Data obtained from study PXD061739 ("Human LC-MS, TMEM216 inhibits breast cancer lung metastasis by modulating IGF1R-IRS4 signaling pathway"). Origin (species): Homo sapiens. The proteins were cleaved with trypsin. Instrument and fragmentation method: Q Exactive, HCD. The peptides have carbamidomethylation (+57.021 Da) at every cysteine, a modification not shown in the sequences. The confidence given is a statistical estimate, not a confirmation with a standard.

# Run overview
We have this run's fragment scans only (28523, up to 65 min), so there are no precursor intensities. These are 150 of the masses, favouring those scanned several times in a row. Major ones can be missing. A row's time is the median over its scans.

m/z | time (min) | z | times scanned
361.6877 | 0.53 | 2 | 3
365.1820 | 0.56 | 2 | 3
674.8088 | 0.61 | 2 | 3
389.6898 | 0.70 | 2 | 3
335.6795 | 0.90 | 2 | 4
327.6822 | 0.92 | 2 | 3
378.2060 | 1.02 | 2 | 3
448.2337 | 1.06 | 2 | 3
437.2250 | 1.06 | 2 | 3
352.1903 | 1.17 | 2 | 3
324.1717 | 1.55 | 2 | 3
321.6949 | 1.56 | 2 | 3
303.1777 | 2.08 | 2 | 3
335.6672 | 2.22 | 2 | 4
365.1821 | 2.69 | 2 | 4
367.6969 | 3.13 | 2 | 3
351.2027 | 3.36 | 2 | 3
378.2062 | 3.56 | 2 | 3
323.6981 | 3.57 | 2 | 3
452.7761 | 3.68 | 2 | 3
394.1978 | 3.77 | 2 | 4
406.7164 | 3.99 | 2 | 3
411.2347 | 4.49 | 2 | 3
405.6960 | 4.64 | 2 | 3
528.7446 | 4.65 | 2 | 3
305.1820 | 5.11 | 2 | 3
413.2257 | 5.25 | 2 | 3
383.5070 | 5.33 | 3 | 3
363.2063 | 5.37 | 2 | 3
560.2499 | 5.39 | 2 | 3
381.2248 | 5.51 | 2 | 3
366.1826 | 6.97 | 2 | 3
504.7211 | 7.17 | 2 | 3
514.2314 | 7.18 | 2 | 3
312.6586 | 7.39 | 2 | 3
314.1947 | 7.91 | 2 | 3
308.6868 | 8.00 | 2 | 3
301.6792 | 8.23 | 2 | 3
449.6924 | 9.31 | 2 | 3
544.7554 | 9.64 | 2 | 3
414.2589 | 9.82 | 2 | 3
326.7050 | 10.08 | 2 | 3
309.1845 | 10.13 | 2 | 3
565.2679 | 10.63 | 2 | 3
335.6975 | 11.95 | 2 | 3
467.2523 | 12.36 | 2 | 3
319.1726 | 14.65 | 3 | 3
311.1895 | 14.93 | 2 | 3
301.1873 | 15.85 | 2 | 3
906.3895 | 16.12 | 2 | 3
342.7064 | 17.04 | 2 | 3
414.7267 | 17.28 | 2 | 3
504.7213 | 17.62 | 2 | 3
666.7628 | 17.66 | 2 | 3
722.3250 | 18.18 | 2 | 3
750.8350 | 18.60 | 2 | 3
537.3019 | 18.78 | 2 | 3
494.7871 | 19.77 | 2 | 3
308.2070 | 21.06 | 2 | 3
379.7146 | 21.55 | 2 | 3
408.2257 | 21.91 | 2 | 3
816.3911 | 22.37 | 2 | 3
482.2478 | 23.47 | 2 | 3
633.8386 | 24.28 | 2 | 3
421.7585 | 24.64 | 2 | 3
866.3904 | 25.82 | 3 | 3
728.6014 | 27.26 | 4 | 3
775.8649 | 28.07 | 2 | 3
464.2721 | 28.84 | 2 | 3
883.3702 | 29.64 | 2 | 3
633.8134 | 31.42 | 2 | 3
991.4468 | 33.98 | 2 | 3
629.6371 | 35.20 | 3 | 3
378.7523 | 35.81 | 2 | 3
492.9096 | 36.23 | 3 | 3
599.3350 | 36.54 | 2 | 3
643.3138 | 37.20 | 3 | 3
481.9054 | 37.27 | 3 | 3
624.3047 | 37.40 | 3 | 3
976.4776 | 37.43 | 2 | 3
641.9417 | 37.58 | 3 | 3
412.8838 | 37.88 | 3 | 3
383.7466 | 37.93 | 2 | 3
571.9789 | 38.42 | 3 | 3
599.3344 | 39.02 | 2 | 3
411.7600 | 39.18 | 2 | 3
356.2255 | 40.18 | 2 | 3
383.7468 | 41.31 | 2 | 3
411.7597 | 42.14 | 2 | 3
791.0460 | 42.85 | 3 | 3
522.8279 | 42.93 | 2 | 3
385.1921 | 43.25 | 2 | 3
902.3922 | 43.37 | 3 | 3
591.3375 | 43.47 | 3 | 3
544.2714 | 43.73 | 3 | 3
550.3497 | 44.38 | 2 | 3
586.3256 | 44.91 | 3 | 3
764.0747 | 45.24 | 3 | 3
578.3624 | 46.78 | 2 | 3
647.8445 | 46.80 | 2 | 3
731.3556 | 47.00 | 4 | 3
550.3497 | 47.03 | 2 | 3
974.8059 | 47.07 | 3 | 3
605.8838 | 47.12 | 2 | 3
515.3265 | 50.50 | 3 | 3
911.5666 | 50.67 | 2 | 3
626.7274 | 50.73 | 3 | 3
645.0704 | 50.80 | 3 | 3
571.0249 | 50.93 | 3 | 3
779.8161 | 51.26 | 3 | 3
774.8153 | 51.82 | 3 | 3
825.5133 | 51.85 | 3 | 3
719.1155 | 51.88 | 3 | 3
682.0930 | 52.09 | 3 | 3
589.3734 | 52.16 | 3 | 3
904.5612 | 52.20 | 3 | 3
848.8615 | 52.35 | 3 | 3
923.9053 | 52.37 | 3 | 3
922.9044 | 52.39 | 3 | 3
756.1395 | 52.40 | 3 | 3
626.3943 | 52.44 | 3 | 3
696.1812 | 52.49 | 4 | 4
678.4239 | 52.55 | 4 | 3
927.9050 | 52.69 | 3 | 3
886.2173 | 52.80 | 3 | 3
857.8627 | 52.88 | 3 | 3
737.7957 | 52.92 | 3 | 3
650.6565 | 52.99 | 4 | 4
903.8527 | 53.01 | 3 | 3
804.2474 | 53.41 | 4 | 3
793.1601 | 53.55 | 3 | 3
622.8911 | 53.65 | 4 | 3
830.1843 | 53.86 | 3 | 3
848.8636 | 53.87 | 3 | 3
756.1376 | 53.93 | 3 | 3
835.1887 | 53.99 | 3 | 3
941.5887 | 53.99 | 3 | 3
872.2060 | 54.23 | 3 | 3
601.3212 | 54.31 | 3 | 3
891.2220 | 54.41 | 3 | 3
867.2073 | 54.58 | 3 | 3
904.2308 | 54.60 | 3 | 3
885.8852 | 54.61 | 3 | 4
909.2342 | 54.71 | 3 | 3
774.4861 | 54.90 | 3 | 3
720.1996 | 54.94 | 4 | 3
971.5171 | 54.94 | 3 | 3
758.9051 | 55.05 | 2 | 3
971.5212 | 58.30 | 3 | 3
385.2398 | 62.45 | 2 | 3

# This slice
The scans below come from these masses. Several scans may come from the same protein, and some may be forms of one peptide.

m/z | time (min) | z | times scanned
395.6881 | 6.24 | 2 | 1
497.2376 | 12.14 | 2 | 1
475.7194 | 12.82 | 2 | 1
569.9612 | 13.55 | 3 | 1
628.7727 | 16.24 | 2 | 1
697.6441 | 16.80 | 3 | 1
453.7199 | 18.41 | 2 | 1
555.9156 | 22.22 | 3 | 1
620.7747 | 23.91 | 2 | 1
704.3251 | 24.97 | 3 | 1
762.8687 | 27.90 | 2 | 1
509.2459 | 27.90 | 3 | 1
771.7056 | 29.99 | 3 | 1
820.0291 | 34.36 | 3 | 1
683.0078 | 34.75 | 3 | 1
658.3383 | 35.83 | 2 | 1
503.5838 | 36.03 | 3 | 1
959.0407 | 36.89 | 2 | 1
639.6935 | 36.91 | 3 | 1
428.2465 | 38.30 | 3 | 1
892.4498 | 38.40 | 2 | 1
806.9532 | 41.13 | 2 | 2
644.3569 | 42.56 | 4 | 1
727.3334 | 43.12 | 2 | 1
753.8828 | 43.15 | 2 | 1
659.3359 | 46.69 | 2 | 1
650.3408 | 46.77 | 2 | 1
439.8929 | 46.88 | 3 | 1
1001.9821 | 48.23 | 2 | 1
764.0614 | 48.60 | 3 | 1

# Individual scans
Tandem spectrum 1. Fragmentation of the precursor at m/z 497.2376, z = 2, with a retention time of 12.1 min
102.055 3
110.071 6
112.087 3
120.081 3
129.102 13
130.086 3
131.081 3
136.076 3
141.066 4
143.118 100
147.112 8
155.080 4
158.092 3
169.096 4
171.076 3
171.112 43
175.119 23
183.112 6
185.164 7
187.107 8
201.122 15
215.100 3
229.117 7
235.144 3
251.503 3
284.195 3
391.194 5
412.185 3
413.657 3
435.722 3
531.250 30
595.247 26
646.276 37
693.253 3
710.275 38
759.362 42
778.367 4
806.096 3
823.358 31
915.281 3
Peptide: AVIDGM[Oxidation]TDR (very high, 99%)
Source protein: Tetratricopeptide repeat protein 27 (TTC27, Q6P3X3)
Assigned peaks: a2 = 143.118; b2 = 171.112; y7-CH4SO = 759.362; y6 = 710.275; y6-CH4SO = 646.276; y7 = 823.358; y5-CH4SO = 531.250; y5 = 595.247; y1 = 175.119; internal ID-CO = 201.122; internal ID = 229.117; y3 = 391.194; b3 = 284.195; imm. R-NH3 = 112.087; y1-NH3 = 158.092; y6-NH3 = 693.253; y7^2+ = 412.185

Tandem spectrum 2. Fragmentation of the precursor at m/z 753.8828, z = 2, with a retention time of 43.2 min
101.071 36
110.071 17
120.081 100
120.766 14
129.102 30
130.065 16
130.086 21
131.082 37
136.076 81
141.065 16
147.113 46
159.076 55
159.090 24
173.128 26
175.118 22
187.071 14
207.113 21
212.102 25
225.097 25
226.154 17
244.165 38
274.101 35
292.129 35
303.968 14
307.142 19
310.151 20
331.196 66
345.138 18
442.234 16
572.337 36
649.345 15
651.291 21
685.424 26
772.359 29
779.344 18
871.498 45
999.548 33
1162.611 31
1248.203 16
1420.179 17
Peptide: ASADYQWLLQSPK (very high, 99%)
Source protein: GPI ethanolamine phosphate transferase 3, catalytic subunit (PIGO, Q8TEQ8)
Assigned peaks: imm. Y = 136.076; y3 = 331.196; b2 = 159.076; y1 = 147.113; y7 = 871.498; y2 = 244.165; a2 = 131.082; imm. Q = 101.071; y5 = 572.337; internal SAD = 274.101; internal YQ = 292.129; y8 = 999.548; y9 = 1162.611; y1-H2O = 129.102; y6 = 685.424; b3-H2O = 212.102; imm. W = 159.090; y1-NH3 = 130.086; b4 = 345.138; y2-H2O = 226.154; b2-H2O = 141.065; y4-NH3 = 442.234; internal AD = 187.071

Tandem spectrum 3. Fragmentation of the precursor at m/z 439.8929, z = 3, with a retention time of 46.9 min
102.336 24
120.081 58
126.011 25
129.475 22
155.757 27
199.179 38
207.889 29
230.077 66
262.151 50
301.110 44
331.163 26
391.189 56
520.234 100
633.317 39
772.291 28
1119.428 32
Peptide: DNALLSAIEESR (very high, 99%)
Source protein: Nuclear pore complex protein Nup93 (NUP93, Q8N1F7)
Assigned peaks: y4 = 520.234; b2 = 230.077; y3 = 391.189; y2 = 262.151; b3 = 301.110; y5 = 633.317

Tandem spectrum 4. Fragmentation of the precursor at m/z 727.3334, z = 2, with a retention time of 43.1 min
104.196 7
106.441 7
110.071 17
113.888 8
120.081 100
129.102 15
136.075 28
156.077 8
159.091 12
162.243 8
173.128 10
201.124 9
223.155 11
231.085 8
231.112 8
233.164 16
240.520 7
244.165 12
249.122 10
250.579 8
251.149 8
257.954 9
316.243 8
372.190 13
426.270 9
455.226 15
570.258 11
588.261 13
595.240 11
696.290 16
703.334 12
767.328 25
Peptide: [Gln->pyro-Glu]-QLFTDVATGEM[Oxidation]SR (high, 90%)
Source protein: Tetratricopeptide repeat protein 27 (TTC27, Q6P3X3)
Assigned peaks: imm. F = 120.081; y7 = 767.328; y6 = 696.290; b4-H2O = 455.226; b3 = 372.190; b5 = 588.261; y7-CH4SO = 703.334; b5-H2O = 570.258; y5 = 595.240; internal FT = 249.122; internal FT-H2O = 231.112

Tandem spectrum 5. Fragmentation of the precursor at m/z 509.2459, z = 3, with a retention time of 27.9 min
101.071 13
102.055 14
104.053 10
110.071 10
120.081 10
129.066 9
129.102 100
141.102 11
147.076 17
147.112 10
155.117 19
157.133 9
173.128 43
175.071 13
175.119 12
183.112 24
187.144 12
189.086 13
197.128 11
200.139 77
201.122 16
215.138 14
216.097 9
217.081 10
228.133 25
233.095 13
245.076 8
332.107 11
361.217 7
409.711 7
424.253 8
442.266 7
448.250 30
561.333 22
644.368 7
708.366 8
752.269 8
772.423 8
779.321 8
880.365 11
Peptide: SSSQEAVQM[Oxidation]LSSVR selected as M+1 (low, 50%); or SSSQEAVQ[Deamidated]M[Oxidation]LSSVR (very low, 20%); or SSSQ[Deamidated]EAVQM[Oxidation]LSSVR (very low, 20%); or anything else (very low, 10%)
Source protein: Tetratricopeptide repeat protein 27 (TTC27, Q6P3X3)
Assigned peaks under the best match: y4 = 448.250; y5 = 561.333; a2 = 147.076; imm. E = 102.055; b2 = 175.071; imm. Q = 101.071; y1 = 175.119; imm. M = 104.053; y6 = 708.366; y7-H2O^2+ = 409.711; y3 = 361.217; y6-CH4SO = 644.368

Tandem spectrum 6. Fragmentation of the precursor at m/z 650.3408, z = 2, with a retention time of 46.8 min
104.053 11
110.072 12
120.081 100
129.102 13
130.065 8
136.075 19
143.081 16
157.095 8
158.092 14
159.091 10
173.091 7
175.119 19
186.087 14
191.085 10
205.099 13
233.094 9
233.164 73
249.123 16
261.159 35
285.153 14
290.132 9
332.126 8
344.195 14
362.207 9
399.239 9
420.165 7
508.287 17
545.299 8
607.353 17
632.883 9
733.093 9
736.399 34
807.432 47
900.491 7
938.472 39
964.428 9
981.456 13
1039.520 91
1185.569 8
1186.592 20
Peptide: IFTMAEVYGIR (very high, 99%)
Source protein: Importin-9 (IPO9, Q96P70)
Assigned peaks: imm. F = 120.081; y9 = 1039.520; a2 = 233.164; y7 = 807.432; y8 = 938.472; b2 = 261.159; y6 = 736.399; y10 = 1186.592; y1 = 175.119; imm. Y = 136.075; y4 = 508.287; y5 = 607.353; internal FT = 249.123; b3-H2O = 344.195; y1-NH3 = 158.092; internal TM-CO = 205.099; imm. M = 104.053; b3 = 362.207; internal TM = 233.094; internal MAE = 332.126

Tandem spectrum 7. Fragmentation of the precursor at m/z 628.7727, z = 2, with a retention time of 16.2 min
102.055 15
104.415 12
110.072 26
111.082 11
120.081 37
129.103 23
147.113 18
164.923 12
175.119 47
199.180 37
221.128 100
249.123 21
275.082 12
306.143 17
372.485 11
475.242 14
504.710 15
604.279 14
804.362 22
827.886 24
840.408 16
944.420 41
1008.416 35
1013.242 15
Peptide: TFGM[Oxidation]AEEYHR (very high, 99%)
Source protein: Nuclear pore complex protein Nup93 (NUP93, Q8N1F7)
Assigned peaks: a2 = 221.128; y1 = 175.119; y8-CH4SO = 944.420; imm. F = 120.081; y8 = 1008.416; imm. H = 110.072; y6 = 804.362; b2 = 249.123; b3 = 306.143; imm. E = 102.055; y8^2+ = 504.710; y3 = 475.242; y4 = 604.279

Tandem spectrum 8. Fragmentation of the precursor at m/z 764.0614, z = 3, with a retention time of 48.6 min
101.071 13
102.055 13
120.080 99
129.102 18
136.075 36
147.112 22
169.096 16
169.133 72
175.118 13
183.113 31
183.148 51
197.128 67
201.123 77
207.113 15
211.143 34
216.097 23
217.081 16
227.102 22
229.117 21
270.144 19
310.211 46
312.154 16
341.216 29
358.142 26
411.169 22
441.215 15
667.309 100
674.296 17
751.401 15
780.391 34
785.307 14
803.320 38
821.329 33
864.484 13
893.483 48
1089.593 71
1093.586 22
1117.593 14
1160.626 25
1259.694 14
Peptide: EVTDTQM[Oxidation]PLVAPVILPEMYK (very high, 99%)
Source protein: Importin-9 (IPO9, Q96P70)
Assigned peaks: y5 = 667.309; a2 = 201.123; internal PV-CO = 169.133; y9 = 1089.593; internal PV = 197.128; internal PL-CO = 183.148; y7 = 893.483; internal PLV = 310.211; b7-H2O = 803.320; imm. Y = 136.075; internal PL = 211.143; y6 = 780.391; b7 = 821.329; internal PEM = 358.142; y10 = 1160.626; internal PE = 227.102; y1 = 147.112; b2 = 229.117; y1-H2O = 129.102; b6 = 674.296; internal AP = 169.096; b3-H2O = 312.154; internal TD = 217.081; y3 = 441.215; y11 = 1259.694; a1 = 102.055; imm. Q = 101.071

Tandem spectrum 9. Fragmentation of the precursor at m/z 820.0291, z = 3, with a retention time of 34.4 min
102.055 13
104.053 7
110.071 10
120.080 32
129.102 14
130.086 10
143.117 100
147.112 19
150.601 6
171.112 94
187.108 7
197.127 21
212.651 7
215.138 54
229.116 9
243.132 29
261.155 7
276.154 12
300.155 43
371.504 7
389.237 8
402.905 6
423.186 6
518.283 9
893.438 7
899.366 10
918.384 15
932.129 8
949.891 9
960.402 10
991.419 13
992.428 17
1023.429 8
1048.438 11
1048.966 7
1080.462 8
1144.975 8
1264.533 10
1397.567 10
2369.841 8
Peptide: AVEIFTTCAHM[Oxidation]ICNM[Oxidation]EELEK (high, 90%)
Source protein: Importin-9 (IPO9, Q96P70)
Assigned peaks: a2 = 143.117; b2 = 171.112; internal EI-CO = 215.138; b3 = 300.155; imm. F = 120.080; internal EI = 243.132; y1 = 147.112; y1-H2O = 129.102; imm. E = 102.055; y16-CH4SO^2+ = 991.419; y2 = 276.154; y14^2+ = 899.366; imm. H = 110.071; y1-NH3 = 130.086; y15^2+ = 949.891; y4 = 518.283; internal VE = 229.116; y3 = 389.237; y16^2+ = 1023.429; imm. M = 104.053

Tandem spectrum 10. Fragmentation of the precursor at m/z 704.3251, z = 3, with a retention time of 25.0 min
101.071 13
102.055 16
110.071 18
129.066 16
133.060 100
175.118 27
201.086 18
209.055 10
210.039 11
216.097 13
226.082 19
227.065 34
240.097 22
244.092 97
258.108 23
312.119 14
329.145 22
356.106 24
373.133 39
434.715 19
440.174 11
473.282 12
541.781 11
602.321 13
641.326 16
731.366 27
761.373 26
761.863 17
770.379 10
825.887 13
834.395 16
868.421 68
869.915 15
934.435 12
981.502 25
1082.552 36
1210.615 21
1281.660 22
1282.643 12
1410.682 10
Peptide: DQEAEQEAQTIHEENIAR (very high, 99%)
Source protein: RNA polymerase II-associated protein 1 (RPAP1, Q9BWH6)
Assigned peaks: b2 = 244.092; y7 = 868.421; b3 = 373.133; y9 = 1082.552; b2-NH3 = 227.065; y6 = 731.366; y1 = 175.118; y13-NH3^2+ = 761.373; y8 = 981.502; b3-NH3 = 356.106; internal QE = 258.108; internal QE-H2O = 240.097; internal QEA = 329.145; y11 = 1281.660; y10 = 1210.615; y7^2+ = 434.715; b2-H2O = 226.082; imm. H = 110.071; internal EA = 201.086; imm. E = 102.055; y11^2+ = 641.326; y14^2+ = 834.395; y15^2+ = 869.915; a2 = 216.097; y14-NH3^2+ = 825.887; imm. Q = 101.071; y5 = 602.321; y4 = 473.282; y16^2+ = 934.435; y9^2+ = 541.781; y12 = 1410.682

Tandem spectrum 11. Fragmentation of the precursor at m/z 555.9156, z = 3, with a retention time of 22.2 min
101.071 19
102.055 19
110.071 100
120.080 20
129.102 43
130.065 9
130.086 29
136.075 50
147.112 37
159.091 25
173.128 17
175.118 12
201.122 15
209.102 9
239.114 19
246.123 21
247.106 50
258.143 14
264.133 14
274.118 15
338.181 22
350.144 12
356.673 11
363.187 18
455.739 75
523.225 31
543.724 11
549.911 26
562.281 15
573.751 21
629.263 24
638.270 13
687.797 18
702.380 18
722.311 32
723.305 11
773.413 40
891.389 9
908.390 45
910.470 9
Peptide: QYVETHWCAQSEK (very high, 99%)
Source protein: Importin-9 (IPO9, Q96P70)
Assigned peaks: imm. H = 110.071; imm. Y = 136.075; y7 = 908.390; y1-H2O = 129.102; y1 = 147.112; y6 = 722.311; y8^2+ = 523.225; y1-NH3 = 130.086; p-H2O^3+ = 549.911; imm. W = 159.091; y10-H2O^2+ = 629.263; y4^2+ = 246.123; y9^2+ = 573.751; a1 = 101.071; internal TH = 239.114; imm. E = 102.055; y3 = 363.187; b2-H2O = 274.118; y5 = 562.281; y2-H2O = 258.143; a2 = 264.133; y10^2+ = 638.270; b8-H2O^2+ = 543.724

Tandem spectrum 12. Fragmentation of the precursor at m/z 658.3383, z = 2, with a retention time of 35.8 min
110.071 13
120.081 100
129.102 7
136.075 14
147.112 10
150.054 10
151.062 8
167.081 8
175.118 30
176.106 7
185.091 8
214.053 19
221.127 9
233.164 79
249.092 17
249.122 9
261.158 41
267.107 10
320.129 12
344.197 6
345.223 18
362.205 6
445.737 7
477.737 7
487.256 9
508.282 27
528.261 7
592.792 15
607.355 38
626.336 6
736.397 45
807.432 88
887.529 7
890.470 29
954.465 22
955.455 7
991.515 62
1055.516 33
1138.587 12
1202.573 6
Compared with scan 6, this peptide measures about 16.00 Da heavier. Recurring here: that scan's b2, b3, y1, y4, y5, y6 and y7. Moved by the same mass: scan 6's y8 to 954.465, y9 to 1055.516, y10 to 1202.573.
Peptide: IFTM[Oxidation]AEVYGIR (very high, 99%)
Source protein: Importin-9 (IPO9, Q96P70)
Assigned peaks: imm. F = 120.081; y7 = 807.432; a2 = 233.164; y9-CH4SO = 991.515; y6 = 736.397; b2 = 261.158; y5 = 607.355; y9 = 1055.516; y1 = 175.118; y8-CH4SO = 890.470; y4 = 508.282; y8 = 954.465; y3 = 345.223; internal TM[Oxidation] = 249.092; y10-H2O^2+ = 592.792; imm. Y = 136.075; internal TM[Oxidation]A = 320.129; y10-CH4SO = 1138.587; internal FT-CO = 221.127; internal FT = 249.122; y8-CH4SO^2+ = 445.737; y8^2+ = 477.737; y9^2+ = 528.261; b3 = 362.205; y10 = 1202.573; b3-H2O = 344.197; p-CH4SO^2+ = 626.336

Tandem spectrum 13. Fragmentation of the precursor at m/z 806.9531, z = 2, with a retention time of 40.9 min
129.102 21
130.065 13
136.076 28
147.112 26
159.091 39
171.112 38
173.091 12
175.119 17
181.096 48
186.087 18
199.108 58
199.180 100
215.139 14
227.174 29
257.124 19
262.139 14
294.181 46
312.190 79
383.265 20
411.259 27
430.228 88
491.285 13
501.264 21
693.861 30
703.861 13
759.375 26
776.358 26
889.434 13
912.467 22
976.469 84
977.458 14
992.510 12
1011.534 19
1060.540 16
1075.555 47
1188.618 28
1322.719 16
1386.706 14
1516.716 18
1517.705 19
Peptide: LIPTLVSIM[Oxidation]QAPADK (very high, 99%)
Source protein: Importin-9 (IPO9, Q96P70)
Assigned peaks: a2 = 199.180; y4 = 430.228; y9 = 976.469; internal IPT = 312.190; internal PT = 199.108; internal PT-H2O = 181.096; y10 = 1075.555; internal IPT-H2O = 294.181; internal PT-CO = 171.112; y13^2+ = 693.861; b2 = 227.174; y11 = 1188.618; internal PTLV = 411.259; y1 = 147.112; y7 = 776.358; y5 = 501.264; y1-H2O = 129.102; y13-CH4SO = 1322.719; internal TL = 215.139; y13 = 1386.706; y2 = 262.139; y8 = 889.434

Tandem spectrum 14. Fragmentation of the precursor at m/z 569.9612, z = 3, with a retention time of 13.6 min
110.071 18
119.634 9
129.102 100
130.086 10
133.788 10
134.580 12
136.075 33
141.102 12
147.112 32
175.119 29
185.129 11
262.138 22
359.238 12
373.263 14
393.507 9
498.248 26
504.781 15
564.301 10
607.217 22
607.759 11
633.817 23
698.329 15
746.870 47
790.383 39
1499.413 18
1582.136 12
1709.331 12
Peptide: KSPEEESRPPPDLAR (high, 90%)
Source protein: RNA polymerase II-associated protein 1 (RPAP1, Q9BWH6)
Assigned peaks: y13^2+ = 746.870; y14^2+ = 790.383; y1 = 175.119; y13^3+ = 498.248; y11^2+ = 633.817; y9^2+ = 504.781; y3 = 359.238

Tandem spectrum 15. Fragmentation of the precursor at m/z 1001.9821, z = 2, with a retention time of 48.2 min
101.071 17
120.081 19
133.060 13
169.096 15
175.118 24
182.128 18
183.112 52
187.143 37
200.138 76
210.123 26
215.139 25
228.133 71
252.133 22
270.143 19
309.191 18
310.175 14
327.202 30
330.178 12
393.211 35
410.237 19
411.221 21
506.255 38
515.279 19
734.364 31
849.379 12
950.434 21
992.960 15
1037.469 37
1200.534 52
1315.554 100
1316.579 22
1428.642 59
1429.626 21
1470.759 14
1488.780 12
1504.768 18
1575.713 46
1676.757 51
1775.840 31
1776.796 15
Peptide: QVVTFLDYSTDLDTTER (very high, 99%)
Source protein: Tetratricopeptide repeat protein 27 (TTC27, Q6P3X3)
Assigned peaks: y11 = 1315.554; a2 = 200.138; b2 = 228.133; y12 = 1428.642; y10 = 1200.534; y14 = 1676.757; y13 = 1575.713; y4 = 506.255; y9 = 1037.469; y15 = 1775.840; y6 = 734.364; b3 = 327.202; b2-H2O = 210.123; y1 = 175.118; y8 = 950.434; b4-NH3 = 411.221; imm. F = 120.081; b4-H2O = 410.237; b3-H2O = 309.191; a1 = 101.071; b3-NH3 = 310.175

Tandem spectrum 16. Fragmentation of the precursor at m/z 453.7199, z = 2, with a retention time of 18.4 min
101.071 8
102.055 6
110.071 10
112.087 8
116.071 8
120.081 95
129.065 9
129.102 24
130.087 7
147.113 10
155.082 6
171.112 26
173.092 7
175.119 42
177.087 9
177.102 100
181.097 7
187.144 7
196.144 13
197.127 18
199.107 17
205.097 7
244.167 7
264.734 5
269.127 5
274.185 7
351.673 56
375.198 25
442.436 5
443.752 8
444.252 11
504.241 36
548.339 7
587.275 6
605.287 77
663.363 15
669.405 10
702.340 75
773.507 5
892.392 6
Peptide: GFPTEAER (very high, 99%)
Source protein: Tetratricopeptide repeat protein 27 (TTC27, Q6P3X3)
Assigned peaks: a2 = 177.102; imm. F = 120.081; y5 = 605.287; y6 = 702.340; y6^2+ = 351.673; y1 = 175.119; y4 = 504.241; internal PT-CO = 171.112; y3 = 375.198; internal PT = 199.107; imm. R-NH3 = 112.087; internal PT-H2O = 181.097; b2 = 205.097; y5-H2O = 587.275; imm. E = 102.055

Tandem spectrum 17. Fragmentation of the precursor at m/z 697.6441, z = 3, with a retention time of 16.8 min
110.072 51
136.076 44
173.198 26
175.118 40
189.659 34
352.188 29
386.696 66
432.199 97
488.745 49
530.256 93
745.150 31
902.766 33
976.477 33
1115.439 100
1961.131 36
Peptide: ARPSPGHCLPEDEDPEER (high, 90%)
Source protein: RNA polymerase II-associated protein 1 (RPAP1, Q9BWH6)
Assigned peaks: y9 = 1115.439; b8^2+ = 432.199; y4 = 530.256; imm. H = 110.072; b9^2+ = 488.745; y1 = 175.118; b9 = 976.477; b7^2+ = 352.188

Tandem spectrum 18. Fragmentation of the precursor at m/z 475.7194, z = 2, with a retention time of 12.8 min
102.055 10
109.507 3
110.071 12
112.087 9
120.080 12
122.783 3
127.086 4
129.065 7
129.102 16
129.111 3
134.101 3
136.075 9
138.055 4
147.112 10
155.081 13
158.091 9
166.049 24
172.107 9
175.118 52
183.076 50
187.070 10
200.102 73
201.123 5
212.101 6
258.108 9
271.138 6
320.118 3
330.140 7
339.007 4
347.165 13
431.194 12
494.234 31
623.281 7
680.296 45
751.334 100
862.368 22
Peptide: AQAGEFGDR (very high, 99%)
Source protein: RNA polymerase II-associated protein 1 (RPAP1, Q9BWH6)
Assigned peaks: y7 = 751.334; b2 = 200.102; y1 = 175.118; b2-NH3 = 183.076; y6 = 680.296; y4 = 494.234; y8-NH3 = 862.368; y3 = 347.165; imm. F = 120.080; y8-H2O^2+ = 431.194; imm. E = 102.055; internal GE = 187.070; y1-NH3 = 158.091; internal AGE = 258.108; a2 = 172.107; imm. R-NH3 = 112.087; y5 = 623.281; y3-NH3 = 330.140; internal AG = 129.065; b3 = 271.138

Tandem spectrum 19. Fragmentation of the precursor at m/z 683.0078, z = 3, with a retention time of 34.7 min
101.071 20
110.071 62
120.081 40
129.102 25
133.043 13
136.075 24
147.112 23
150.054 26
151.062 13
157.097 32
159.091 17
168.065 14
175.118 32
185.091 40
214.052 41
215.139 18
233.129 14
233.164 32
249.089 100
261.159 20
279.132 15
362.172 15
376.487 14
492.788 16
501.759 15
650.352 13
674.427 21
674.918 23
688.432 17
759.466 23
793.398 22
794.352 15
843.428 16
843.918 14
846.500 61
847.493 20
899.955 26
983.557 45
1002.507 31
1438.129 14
Peptide: TM[Oxidation]LTNDGSDIHSAVLSTIR (high, 90%)
Source protein: Phosphorylase b kinase regulatory subunit alpha, liver isoform (PHKA2, P46019)
Assigned peaks: b2 = 249.089; imm. H = 110.071; y8 = 846.500; y9 = 983.557; b2-CH4SO = 185.091; y1 = 175.118; y17^2+ = 899.955; y7 = 759.466; y6 = 688.432; y16^2+ = 843.428; b3 = 362.172

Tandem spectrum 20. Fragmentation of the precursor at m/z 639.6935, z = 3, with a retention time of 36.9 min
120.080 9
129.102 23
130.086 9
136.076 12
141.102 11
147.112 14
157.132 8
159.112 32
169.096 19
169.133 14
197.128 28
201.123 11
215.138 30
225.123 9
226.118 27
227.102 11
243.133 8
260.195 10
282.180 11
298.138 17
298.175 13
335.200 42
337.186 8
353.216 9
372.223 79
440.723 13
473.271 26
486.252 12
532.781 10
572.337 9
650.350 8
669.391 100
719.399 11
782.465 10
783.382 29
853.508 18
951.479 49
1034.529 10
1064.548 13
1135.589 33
Peptide: DKLEPEAPALALPVTPQK (very high, 99%)
Source protein: RNA polymerase II-associated protein 1 (RPAP1, Q9BWH6)
Assigned peaks: y6 = 669.391; y3 = 372.223; b9 = 951.479; y6^2+ = 335.200; b11 = 1135.589; internal LE-CO = 215.138; b7 = 783.382; internal PV = 197.128; b2-H2O = 226.118; y4 = 473.271; y1-H2O = 129.102; internal AP = 169.096; y8 = 853.508; internal PEA = 298.138; internal PV-CO = 169.133; y1 = 147.112; internal PVT = 298.175; b10 = 1064.548; b8^2+ = 440.723; b4 = 486.252; internal AP-CO = 141.102; b2-NH3 = 227.102; internal VT = 201.123; internal PAL = 282.180; b10^2+ = 532.781; y7 = 782.465; y5 = 572.337; internal APAL = 353.216; internal LE-H2O = 225.123; y1-NH3 = 130.086; internal LE = 243.133

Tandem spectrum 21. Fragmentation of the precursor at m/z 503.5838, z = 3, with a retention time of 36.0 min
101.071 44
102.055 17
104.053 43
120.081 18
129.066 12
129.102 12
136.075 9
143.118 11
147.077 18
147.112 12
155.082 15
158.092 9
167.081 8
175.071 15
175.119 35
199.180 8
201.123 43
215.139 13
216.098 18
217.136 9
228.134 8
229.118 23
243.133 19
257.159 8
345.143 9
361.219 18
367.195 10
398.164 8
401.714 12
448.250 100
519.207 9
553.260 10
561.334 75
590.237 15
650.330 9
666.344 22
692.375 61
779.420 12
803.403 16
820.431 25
Peptide: SSSQEAVQMLSSVR (very high, 99%)
Source protein: Tetratricopeptide repeat protein 27 (TTC27, Q6P3X3)
Assigned peaks: y4 = 448.250; y5 = 561.334; y6 = 692.375; imm. Q = 101.071; internal LS = 201.123; imm. M = 104.053; y1 = 175.119; y7 = 820.431; internal SQ = 216.098; a2 = 147.077; y3 = 361.219; imm. E = 102.055; y7-NH3 = 803.403; b2 = 175.071; b6 = 590.237; y7-H2O^2+ = 401.714; y1-NH3 = 158.092; internal SQE = 345.143; b5 = 519.207; internal VQ = 228.134; y2-NH3 = 257.159

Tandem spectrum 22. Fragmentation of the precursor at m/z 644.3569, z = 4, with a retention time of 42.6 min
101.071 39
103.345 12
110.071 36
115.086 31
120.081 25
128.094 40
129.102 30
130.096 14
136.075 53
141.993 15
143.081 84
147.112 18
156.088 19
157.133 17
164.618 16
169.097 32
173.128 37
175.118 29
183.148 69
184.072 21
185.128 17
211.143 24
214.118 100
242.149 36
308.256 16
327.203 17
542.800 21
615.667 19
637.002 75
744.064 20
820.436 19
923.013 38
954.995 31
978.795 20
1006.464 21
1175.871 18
Peptide: AAALQPLPATHAALYHGM[Oxidation]ALALLSR selected as M+1 (high, 90%)
Source protein: RNA polymerase II-associated protein 1 (RPAP1, Q9BWH6)
Assigned peaks: b3 = 214.118; b2 = 143.081; y18^3+ = 637.002; internal PL-CO = 183.148; imm. Y = 136.075; imm. Q = 101.071; imm. H = 110.071; internal LQ = 242.149; internal PA = 169.097; a2 = 115.086; y1 = 175.118; internal PL = 211.143; y10^2+ = 542.800; y15^2+ = 820.436; internal AL-CO = 157.133; internal AL = 185.128; b4 = 327.203

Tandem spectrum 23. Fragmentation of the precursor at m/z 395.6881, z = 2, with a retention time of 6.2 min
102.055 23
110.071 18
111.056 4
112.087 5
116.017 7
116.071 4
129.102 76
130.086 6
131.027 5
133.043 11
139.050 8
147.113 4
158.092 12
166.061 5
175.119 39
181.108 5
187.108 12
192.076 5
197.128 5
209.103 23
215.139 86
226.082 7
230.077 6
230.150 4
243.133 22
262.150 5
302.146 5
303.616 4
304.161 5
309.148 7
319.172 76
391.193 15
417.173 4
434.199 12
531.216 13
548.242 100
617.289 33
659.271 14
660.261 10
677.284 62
Peptide: LENDGSR (very high, 99%)
Source protein: Nuclear pore complex protein Nup93 (NUP93, Q8N1F7)
Assigned peaks: y5 = 548.242; a2 = 215.139; y3 = 319.172; y6 = 677.284; y1 = 175.119; imm. E = 102.055; b2 = 243.133; y6-H2O = 659.271; y5-NH3 = 531.216; y4 = 434.199; y1-NH3 = 158.092; y6-NH3 = 660.261; internal ND = 230.077; y3-NH3 = 302.146; imm. R-NH3 = 112.087; y2 = 262.150; y4-NH3 = 417.173

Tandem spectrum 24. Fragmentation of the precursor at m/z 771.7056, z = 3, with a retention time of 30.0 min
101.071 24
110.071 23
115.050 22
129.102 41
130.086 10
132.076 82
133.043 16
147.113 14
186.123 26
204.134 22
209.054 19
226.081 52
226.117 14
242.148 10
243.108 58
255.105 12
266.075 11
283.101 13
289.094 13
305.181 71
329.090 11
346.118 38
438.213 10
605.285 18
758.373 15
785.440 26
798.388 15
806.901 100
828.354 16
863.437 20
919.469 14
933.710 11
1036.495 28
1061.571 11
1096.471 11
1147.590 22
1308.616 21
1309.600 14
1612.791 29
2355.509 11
Peptide: NQGCQLPGSSHSFQGPNLVTGK (high, 90%)
Source protein: RNA polymerase II-associated protein 1 (RPAP1, Q9BWH6)
Assigned peaks: y16^2+ = 806.901; y3 = 305.181; b2 = 243.108; b2-NH3 = 226.081; y1-H2O = 129.102; internal QGC = 346.118; y16 = 1612.791; y2-H2O = 186.123; y8 = 785.440; imm. Q = 101.071; imm. H = 110.071; y2 = 204.134; y11 = 1147.590; y17^2+ = 863.437; imm. C(cam) = 133.043; y16-NH3^2+ = 798.388; y15^2+ = 758.373; y1 = 147.113; b3-NH3 = 283.101; internal CQ = 289.094; internal QL = 242.148; y1-NH3 = 130.086

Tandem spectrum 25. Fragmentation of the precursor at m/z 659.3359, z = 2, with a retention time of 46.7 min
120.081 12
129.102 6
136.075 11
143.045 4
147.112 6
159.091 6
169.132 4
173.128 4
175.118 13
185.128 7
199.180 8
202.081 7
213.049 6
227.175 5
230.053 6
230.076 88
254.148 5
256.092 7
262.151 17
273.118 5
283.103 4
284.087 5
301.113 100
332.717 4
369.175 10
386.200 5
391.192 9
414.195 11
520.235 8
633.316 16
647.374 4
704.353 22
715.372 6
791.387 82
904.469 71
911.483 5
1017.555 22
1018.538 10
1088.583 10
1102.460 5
Same neutral mass as scan 3, at another charge and at about the same time. Shared peaks include scan 3's b2, b3, y2, y3, y4 and y5.
Peptide: DNALLSAIEESR (very high, 99%)
Source protein: Nuclear pore complex protein Nup93 (NUP93, Q8N1F7)
Assigned peaks: b3 = 301.113; b2 = 230.076; y7 = 791.387; y8 = 904.469; y9 = 1017.555; y6 = 704.353; y2 = 262.151; y5 = 633.316; y1 = 175.118; b4 = 414.195; y10 = 1088.583; y3 = 391.192; y4 = 520.235; internal LL-CO = 199.180; internal AL = 185.128; a2 = 202.081; b2-NH3 = 213.049; a3 = 273.118; internal LL = 227.175; b3-NH3 = 284.087; a4 = 386.200; b3-H2O = 283.103

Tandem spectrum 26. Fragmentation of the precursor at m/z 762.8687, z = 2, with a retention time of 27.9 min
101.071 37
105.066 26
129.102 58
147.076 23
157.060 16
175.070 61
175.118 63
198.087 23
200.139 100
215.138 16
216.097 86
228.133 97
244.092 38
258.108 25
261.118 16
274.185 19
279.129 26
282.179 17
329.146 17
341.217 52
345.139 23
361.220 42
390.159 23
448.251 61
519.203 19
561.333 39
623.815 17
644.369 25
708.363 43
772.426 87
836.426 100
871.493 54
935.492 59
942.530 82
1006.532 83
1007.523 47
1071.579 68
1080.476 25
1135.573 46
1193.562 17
Relative to scan 21, the neutral mass is about 15.99 Da heavier. Shared peaks include scan 21's b2, b5, y1, y3, y4 and y5. Moved by the same mass: that scan's y6 to 708.363, y7 to 836.426.
Peptide: SSSQEAVQM[Oxidation]LSSVR (very high, 99%)
Source protein: Tetratricopeptide repeat protein 27 (TTC27, Q6P3X3)
Assigned peaks: y7 = 836.426; internal VQ-CO = 200.139; internal VQ = 228.133; y7-CH4SO = 772.426; internal SQ = 216.097; y9 = 1006.532; y9-CH4SO = 942.530; y10-CH4SO = 1071.579; y1 = 175.118; b2 = 175.070; y4 = 448.251; y8 = 935.492; y8-CH4SO = 871.493; y10 = 1135.573; y6 = 708.363; y3 = 361.220; y5 = 561.333; b3-H2O = 244.092; imm. Q = 101.071; internal QE = 258.108; y6-CH4SO = 644.369; a2 = 147.076; internal SQE = 345.139; b4 = 390.159; internal SQ-H2O = 198.087; y2 = 274.185; b5 = 519.203; internal QEA = 329.146; b2-H2O = 157.060

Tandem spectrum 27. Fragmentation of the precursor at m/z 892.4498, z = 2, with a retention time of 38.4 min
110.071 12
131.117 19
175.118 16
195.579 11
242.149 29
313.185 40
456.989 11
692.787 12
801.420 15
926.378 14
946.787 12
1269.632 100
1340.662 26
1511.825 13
Peptide: LQAMAPEEILQEQQR (high, 90%)
Source protein: RNA polymerase II-associated protein 1 (RPAP1, Q9BWH6)
Assigned peaks: y10 = 1269.632; b3 = 313.185; b2 = 242.149; y11 = 1340.662; y1 = 175.118; y6 = 801.420

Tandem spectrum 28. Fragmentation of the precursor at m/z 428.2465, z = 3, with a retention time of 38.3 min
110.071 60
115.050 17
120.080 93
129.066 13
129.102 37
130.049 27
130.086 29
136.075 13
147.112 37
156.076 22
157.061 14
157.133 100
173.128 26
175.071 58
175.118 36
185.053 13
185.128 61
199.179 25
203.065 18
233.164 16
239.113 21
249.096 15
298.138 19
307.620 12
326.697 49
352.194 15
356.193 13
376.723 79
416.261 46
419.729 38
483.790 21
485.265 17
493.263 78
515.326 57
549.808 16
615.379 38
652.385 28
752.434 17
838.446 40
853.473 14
Peptide: LALFGEHVGALR (very high, 99%)
Source protein: RNA polymerase II-associated protein 1 (RPAP1, Q9BWH6)
Assigned peaks: a2 = 157.133; imm. F = 120.080; y9^2+ = 493.263; b2 = 185.128; imm. H = 110.071; y5 = 515.326; y6^2+ = 326.697; y4 = 416.261; y8 = 838.446; y8^2+ = 419.729; y1 = 175.118; y6 = 652.385; y10^2+ = 549.808; internal GA = 129.066

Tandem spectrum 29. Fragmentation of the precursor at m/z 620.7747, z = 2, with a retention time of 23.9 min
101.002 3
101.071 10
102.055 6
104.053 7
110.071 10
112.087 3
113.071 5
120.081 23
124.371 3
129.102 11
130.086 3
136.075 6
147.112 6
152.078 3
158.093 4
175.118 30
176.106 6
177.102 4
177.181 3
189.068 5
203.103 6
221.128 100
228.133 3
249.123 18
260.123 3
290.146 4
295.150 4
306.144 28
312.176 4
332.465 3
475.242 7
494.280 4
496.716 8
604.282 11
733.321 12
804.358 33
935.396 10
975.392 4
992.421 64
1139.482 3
Compared with scan 7, the neutral mass is about 16.00 Da lighter. Recurring here: scan 7's b2, b3, y1, y3, y4 and y6. Moved by the same mass, divided by the ion's charge: scan 7's y8 to 992.421, y8^2+ to 496.716.
Peptide: TFGMAEEYHR (very high, 99%)
Source protein: Nuclear pore complex protein Nup93 (NUP93, Q8N1F7)
Assigned peaks: a2 = 221.128; y8 = 992.421; y6 = 804.358; y1 = 175.118; b3 = 306.144; imm. F = 120.081; b2 = 249.123; y5 = 733.321; y4 = 604.282; y7 = 935.396; imm. H = 110.071; y8^2+ = 496.716; y3 = 475.242; imm. M = 104.053; imm. E = 102.055; imm. Y = 136.075; internal GM = 189.068; y8-NH3 = 975.392; y2-NH3 = 295.150; y2 = 312.176; y1-NH3 = 158.093; imm. R-NH3 = 112.087; y9 = 1139.482

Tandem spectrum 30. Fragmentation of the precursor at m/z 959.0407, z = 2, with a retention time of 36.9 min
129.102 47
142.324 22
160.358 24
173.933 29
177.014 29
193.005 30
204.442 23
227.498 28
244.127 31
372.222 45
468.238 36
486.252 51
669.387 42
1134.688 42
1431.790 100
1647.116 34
Same neutral mass as scan 20, at another charge and at about the same time. Shared peaks include that scan's b4, y3 and y6.
Peptide: DKLEPEAPALALPVTPQK (high, 90%)
Source protein: RNA polymerase II-associated protein 1 (RPAP1, Q9BWH6)
Assigned peaks: b4 = 486.252; y1-H2O = 129.102; y3 = 372.222; y11 = 1134.688; y6 = 669.387; b4-H2O = 468.238; b2 = 244.127

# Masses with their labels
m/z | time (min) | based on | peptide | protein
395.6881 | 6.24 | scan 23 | LENDGSR | NUP93
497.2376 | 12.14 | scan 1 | AVIDGM[Oxidation]TDR | TTC27
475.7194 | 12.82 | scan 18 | AQAGEFGDR | RPAP1
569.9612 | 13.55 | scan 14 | KSPEEESRPPPDLAR | RPAP1
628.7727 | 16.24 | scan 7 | TFGM[Oxidation]AEEYHR | NUP93
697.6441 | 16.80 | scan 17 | ARPSPGHCLPEDEDPEER | RPAP1
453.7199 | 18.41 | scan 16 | GFPTEAER | TTC27
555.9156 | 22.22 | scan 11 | QYVETHWCAQSEK | IPO9
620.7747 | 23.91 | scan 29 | TFGMAEEYHR | NUP93
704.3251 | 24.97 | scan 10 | DQEAEQEAQTIHEENIAR | RPAP1
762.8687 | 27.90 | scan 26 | SSSQEAVQM[Oxidation]LSSVR | TTC27
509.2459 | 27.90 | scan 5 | SSSQEAVQM[Oxidation]LSSVR selected as M+1 (uncertain) | TTC27
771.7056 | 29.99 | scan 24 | NQGCQLPGSSHSFQGPNLVTGK | RPAP1
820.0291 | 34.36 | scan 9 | AVEIFTTCAHM[Oxidation]ICNM[Oxidation]EELEK | IPO9
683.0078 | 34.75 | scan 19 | TM[Oxidation]LTNDGSDIHSAVLSTIR | PHKA2
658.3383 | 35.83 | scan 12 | IFTM[Oxidation]AEVYGIR | IPO9
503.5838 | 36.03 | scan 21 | SSSQEAVQMLSSVR | TTC27
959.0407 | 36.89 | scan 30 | DKLEPEAPALALPVTPQK | RPAP1
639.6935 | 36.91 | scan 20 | DKLEPEAPALALPVTPQK | RPAP1
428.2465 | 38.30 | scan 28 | LALFGEHVGALR | RPAP1
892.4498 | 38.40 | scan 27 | LQAMAPEEILQEQQR | RPAP1
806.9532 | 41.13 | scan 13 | LIPTLVSIM[Oxidation]QAPADK | IPO9
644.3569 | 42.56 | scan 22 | AAALQPLPATHAALYHGM[Oxidation]ALALLSR selected as M+1 | RPAP1
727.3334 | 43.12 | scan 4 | [Gln->pyro-Glu]-QLFTDVATGEM[Oxidation]SR | TTC27
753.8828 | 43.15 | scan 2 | ASADYQWLLQSPK | PIGO
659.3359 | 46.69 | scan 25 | DNALLSAIEESR | NUP93
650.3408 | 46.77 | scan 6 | IFTMAEVYGIR | IPO9
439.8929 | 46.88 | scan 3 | DNALLSAIEESR | NUP93
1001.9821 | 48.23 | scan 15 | QVVTFLDYSTDLDTTER | TTC27
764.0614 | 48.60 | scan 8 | EVTDTQM[Oxidation]PLVAPVILPEMYK | IPO9

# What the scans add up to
- Scans 1, 4, 5, 15, 16, 21 and 26: 5 peptides of Tetratricopeptide repeat protein 27 (TTC27, Q6P3X3). These scans cover residues 11-18, 73-89, 674-682, 779-792 and 804-816 of its 843 residues.
- Scans 3, 7, 23, 25 and 29: 3 peptides of Nuclear pore complex protein Nup93 (NUP93, Q8N1F7). These scans cover residues 107-118, 121-130 and 587-593 of its 819 residues.
- Scans 6, 8, 9, 11, 12 and 13: 5 peptides of Importin-9 (IPO9, Q96P70). These scans cover residues 83-95, 176-206, 211-230 and 647-661 of its 1041 residues.
- Scans 10, 14, 17, 18, 20, 22, 24, 27, 28 and 30: 9 peptides of RNA polymerase II-associated protein 1 (RPAP1, Q9BWH6). These scans cover residues 77-94, 192-213, 217-249, 307-324, 421-429, 518-532, 965-989 and 1246-1257 of its 1393 residues.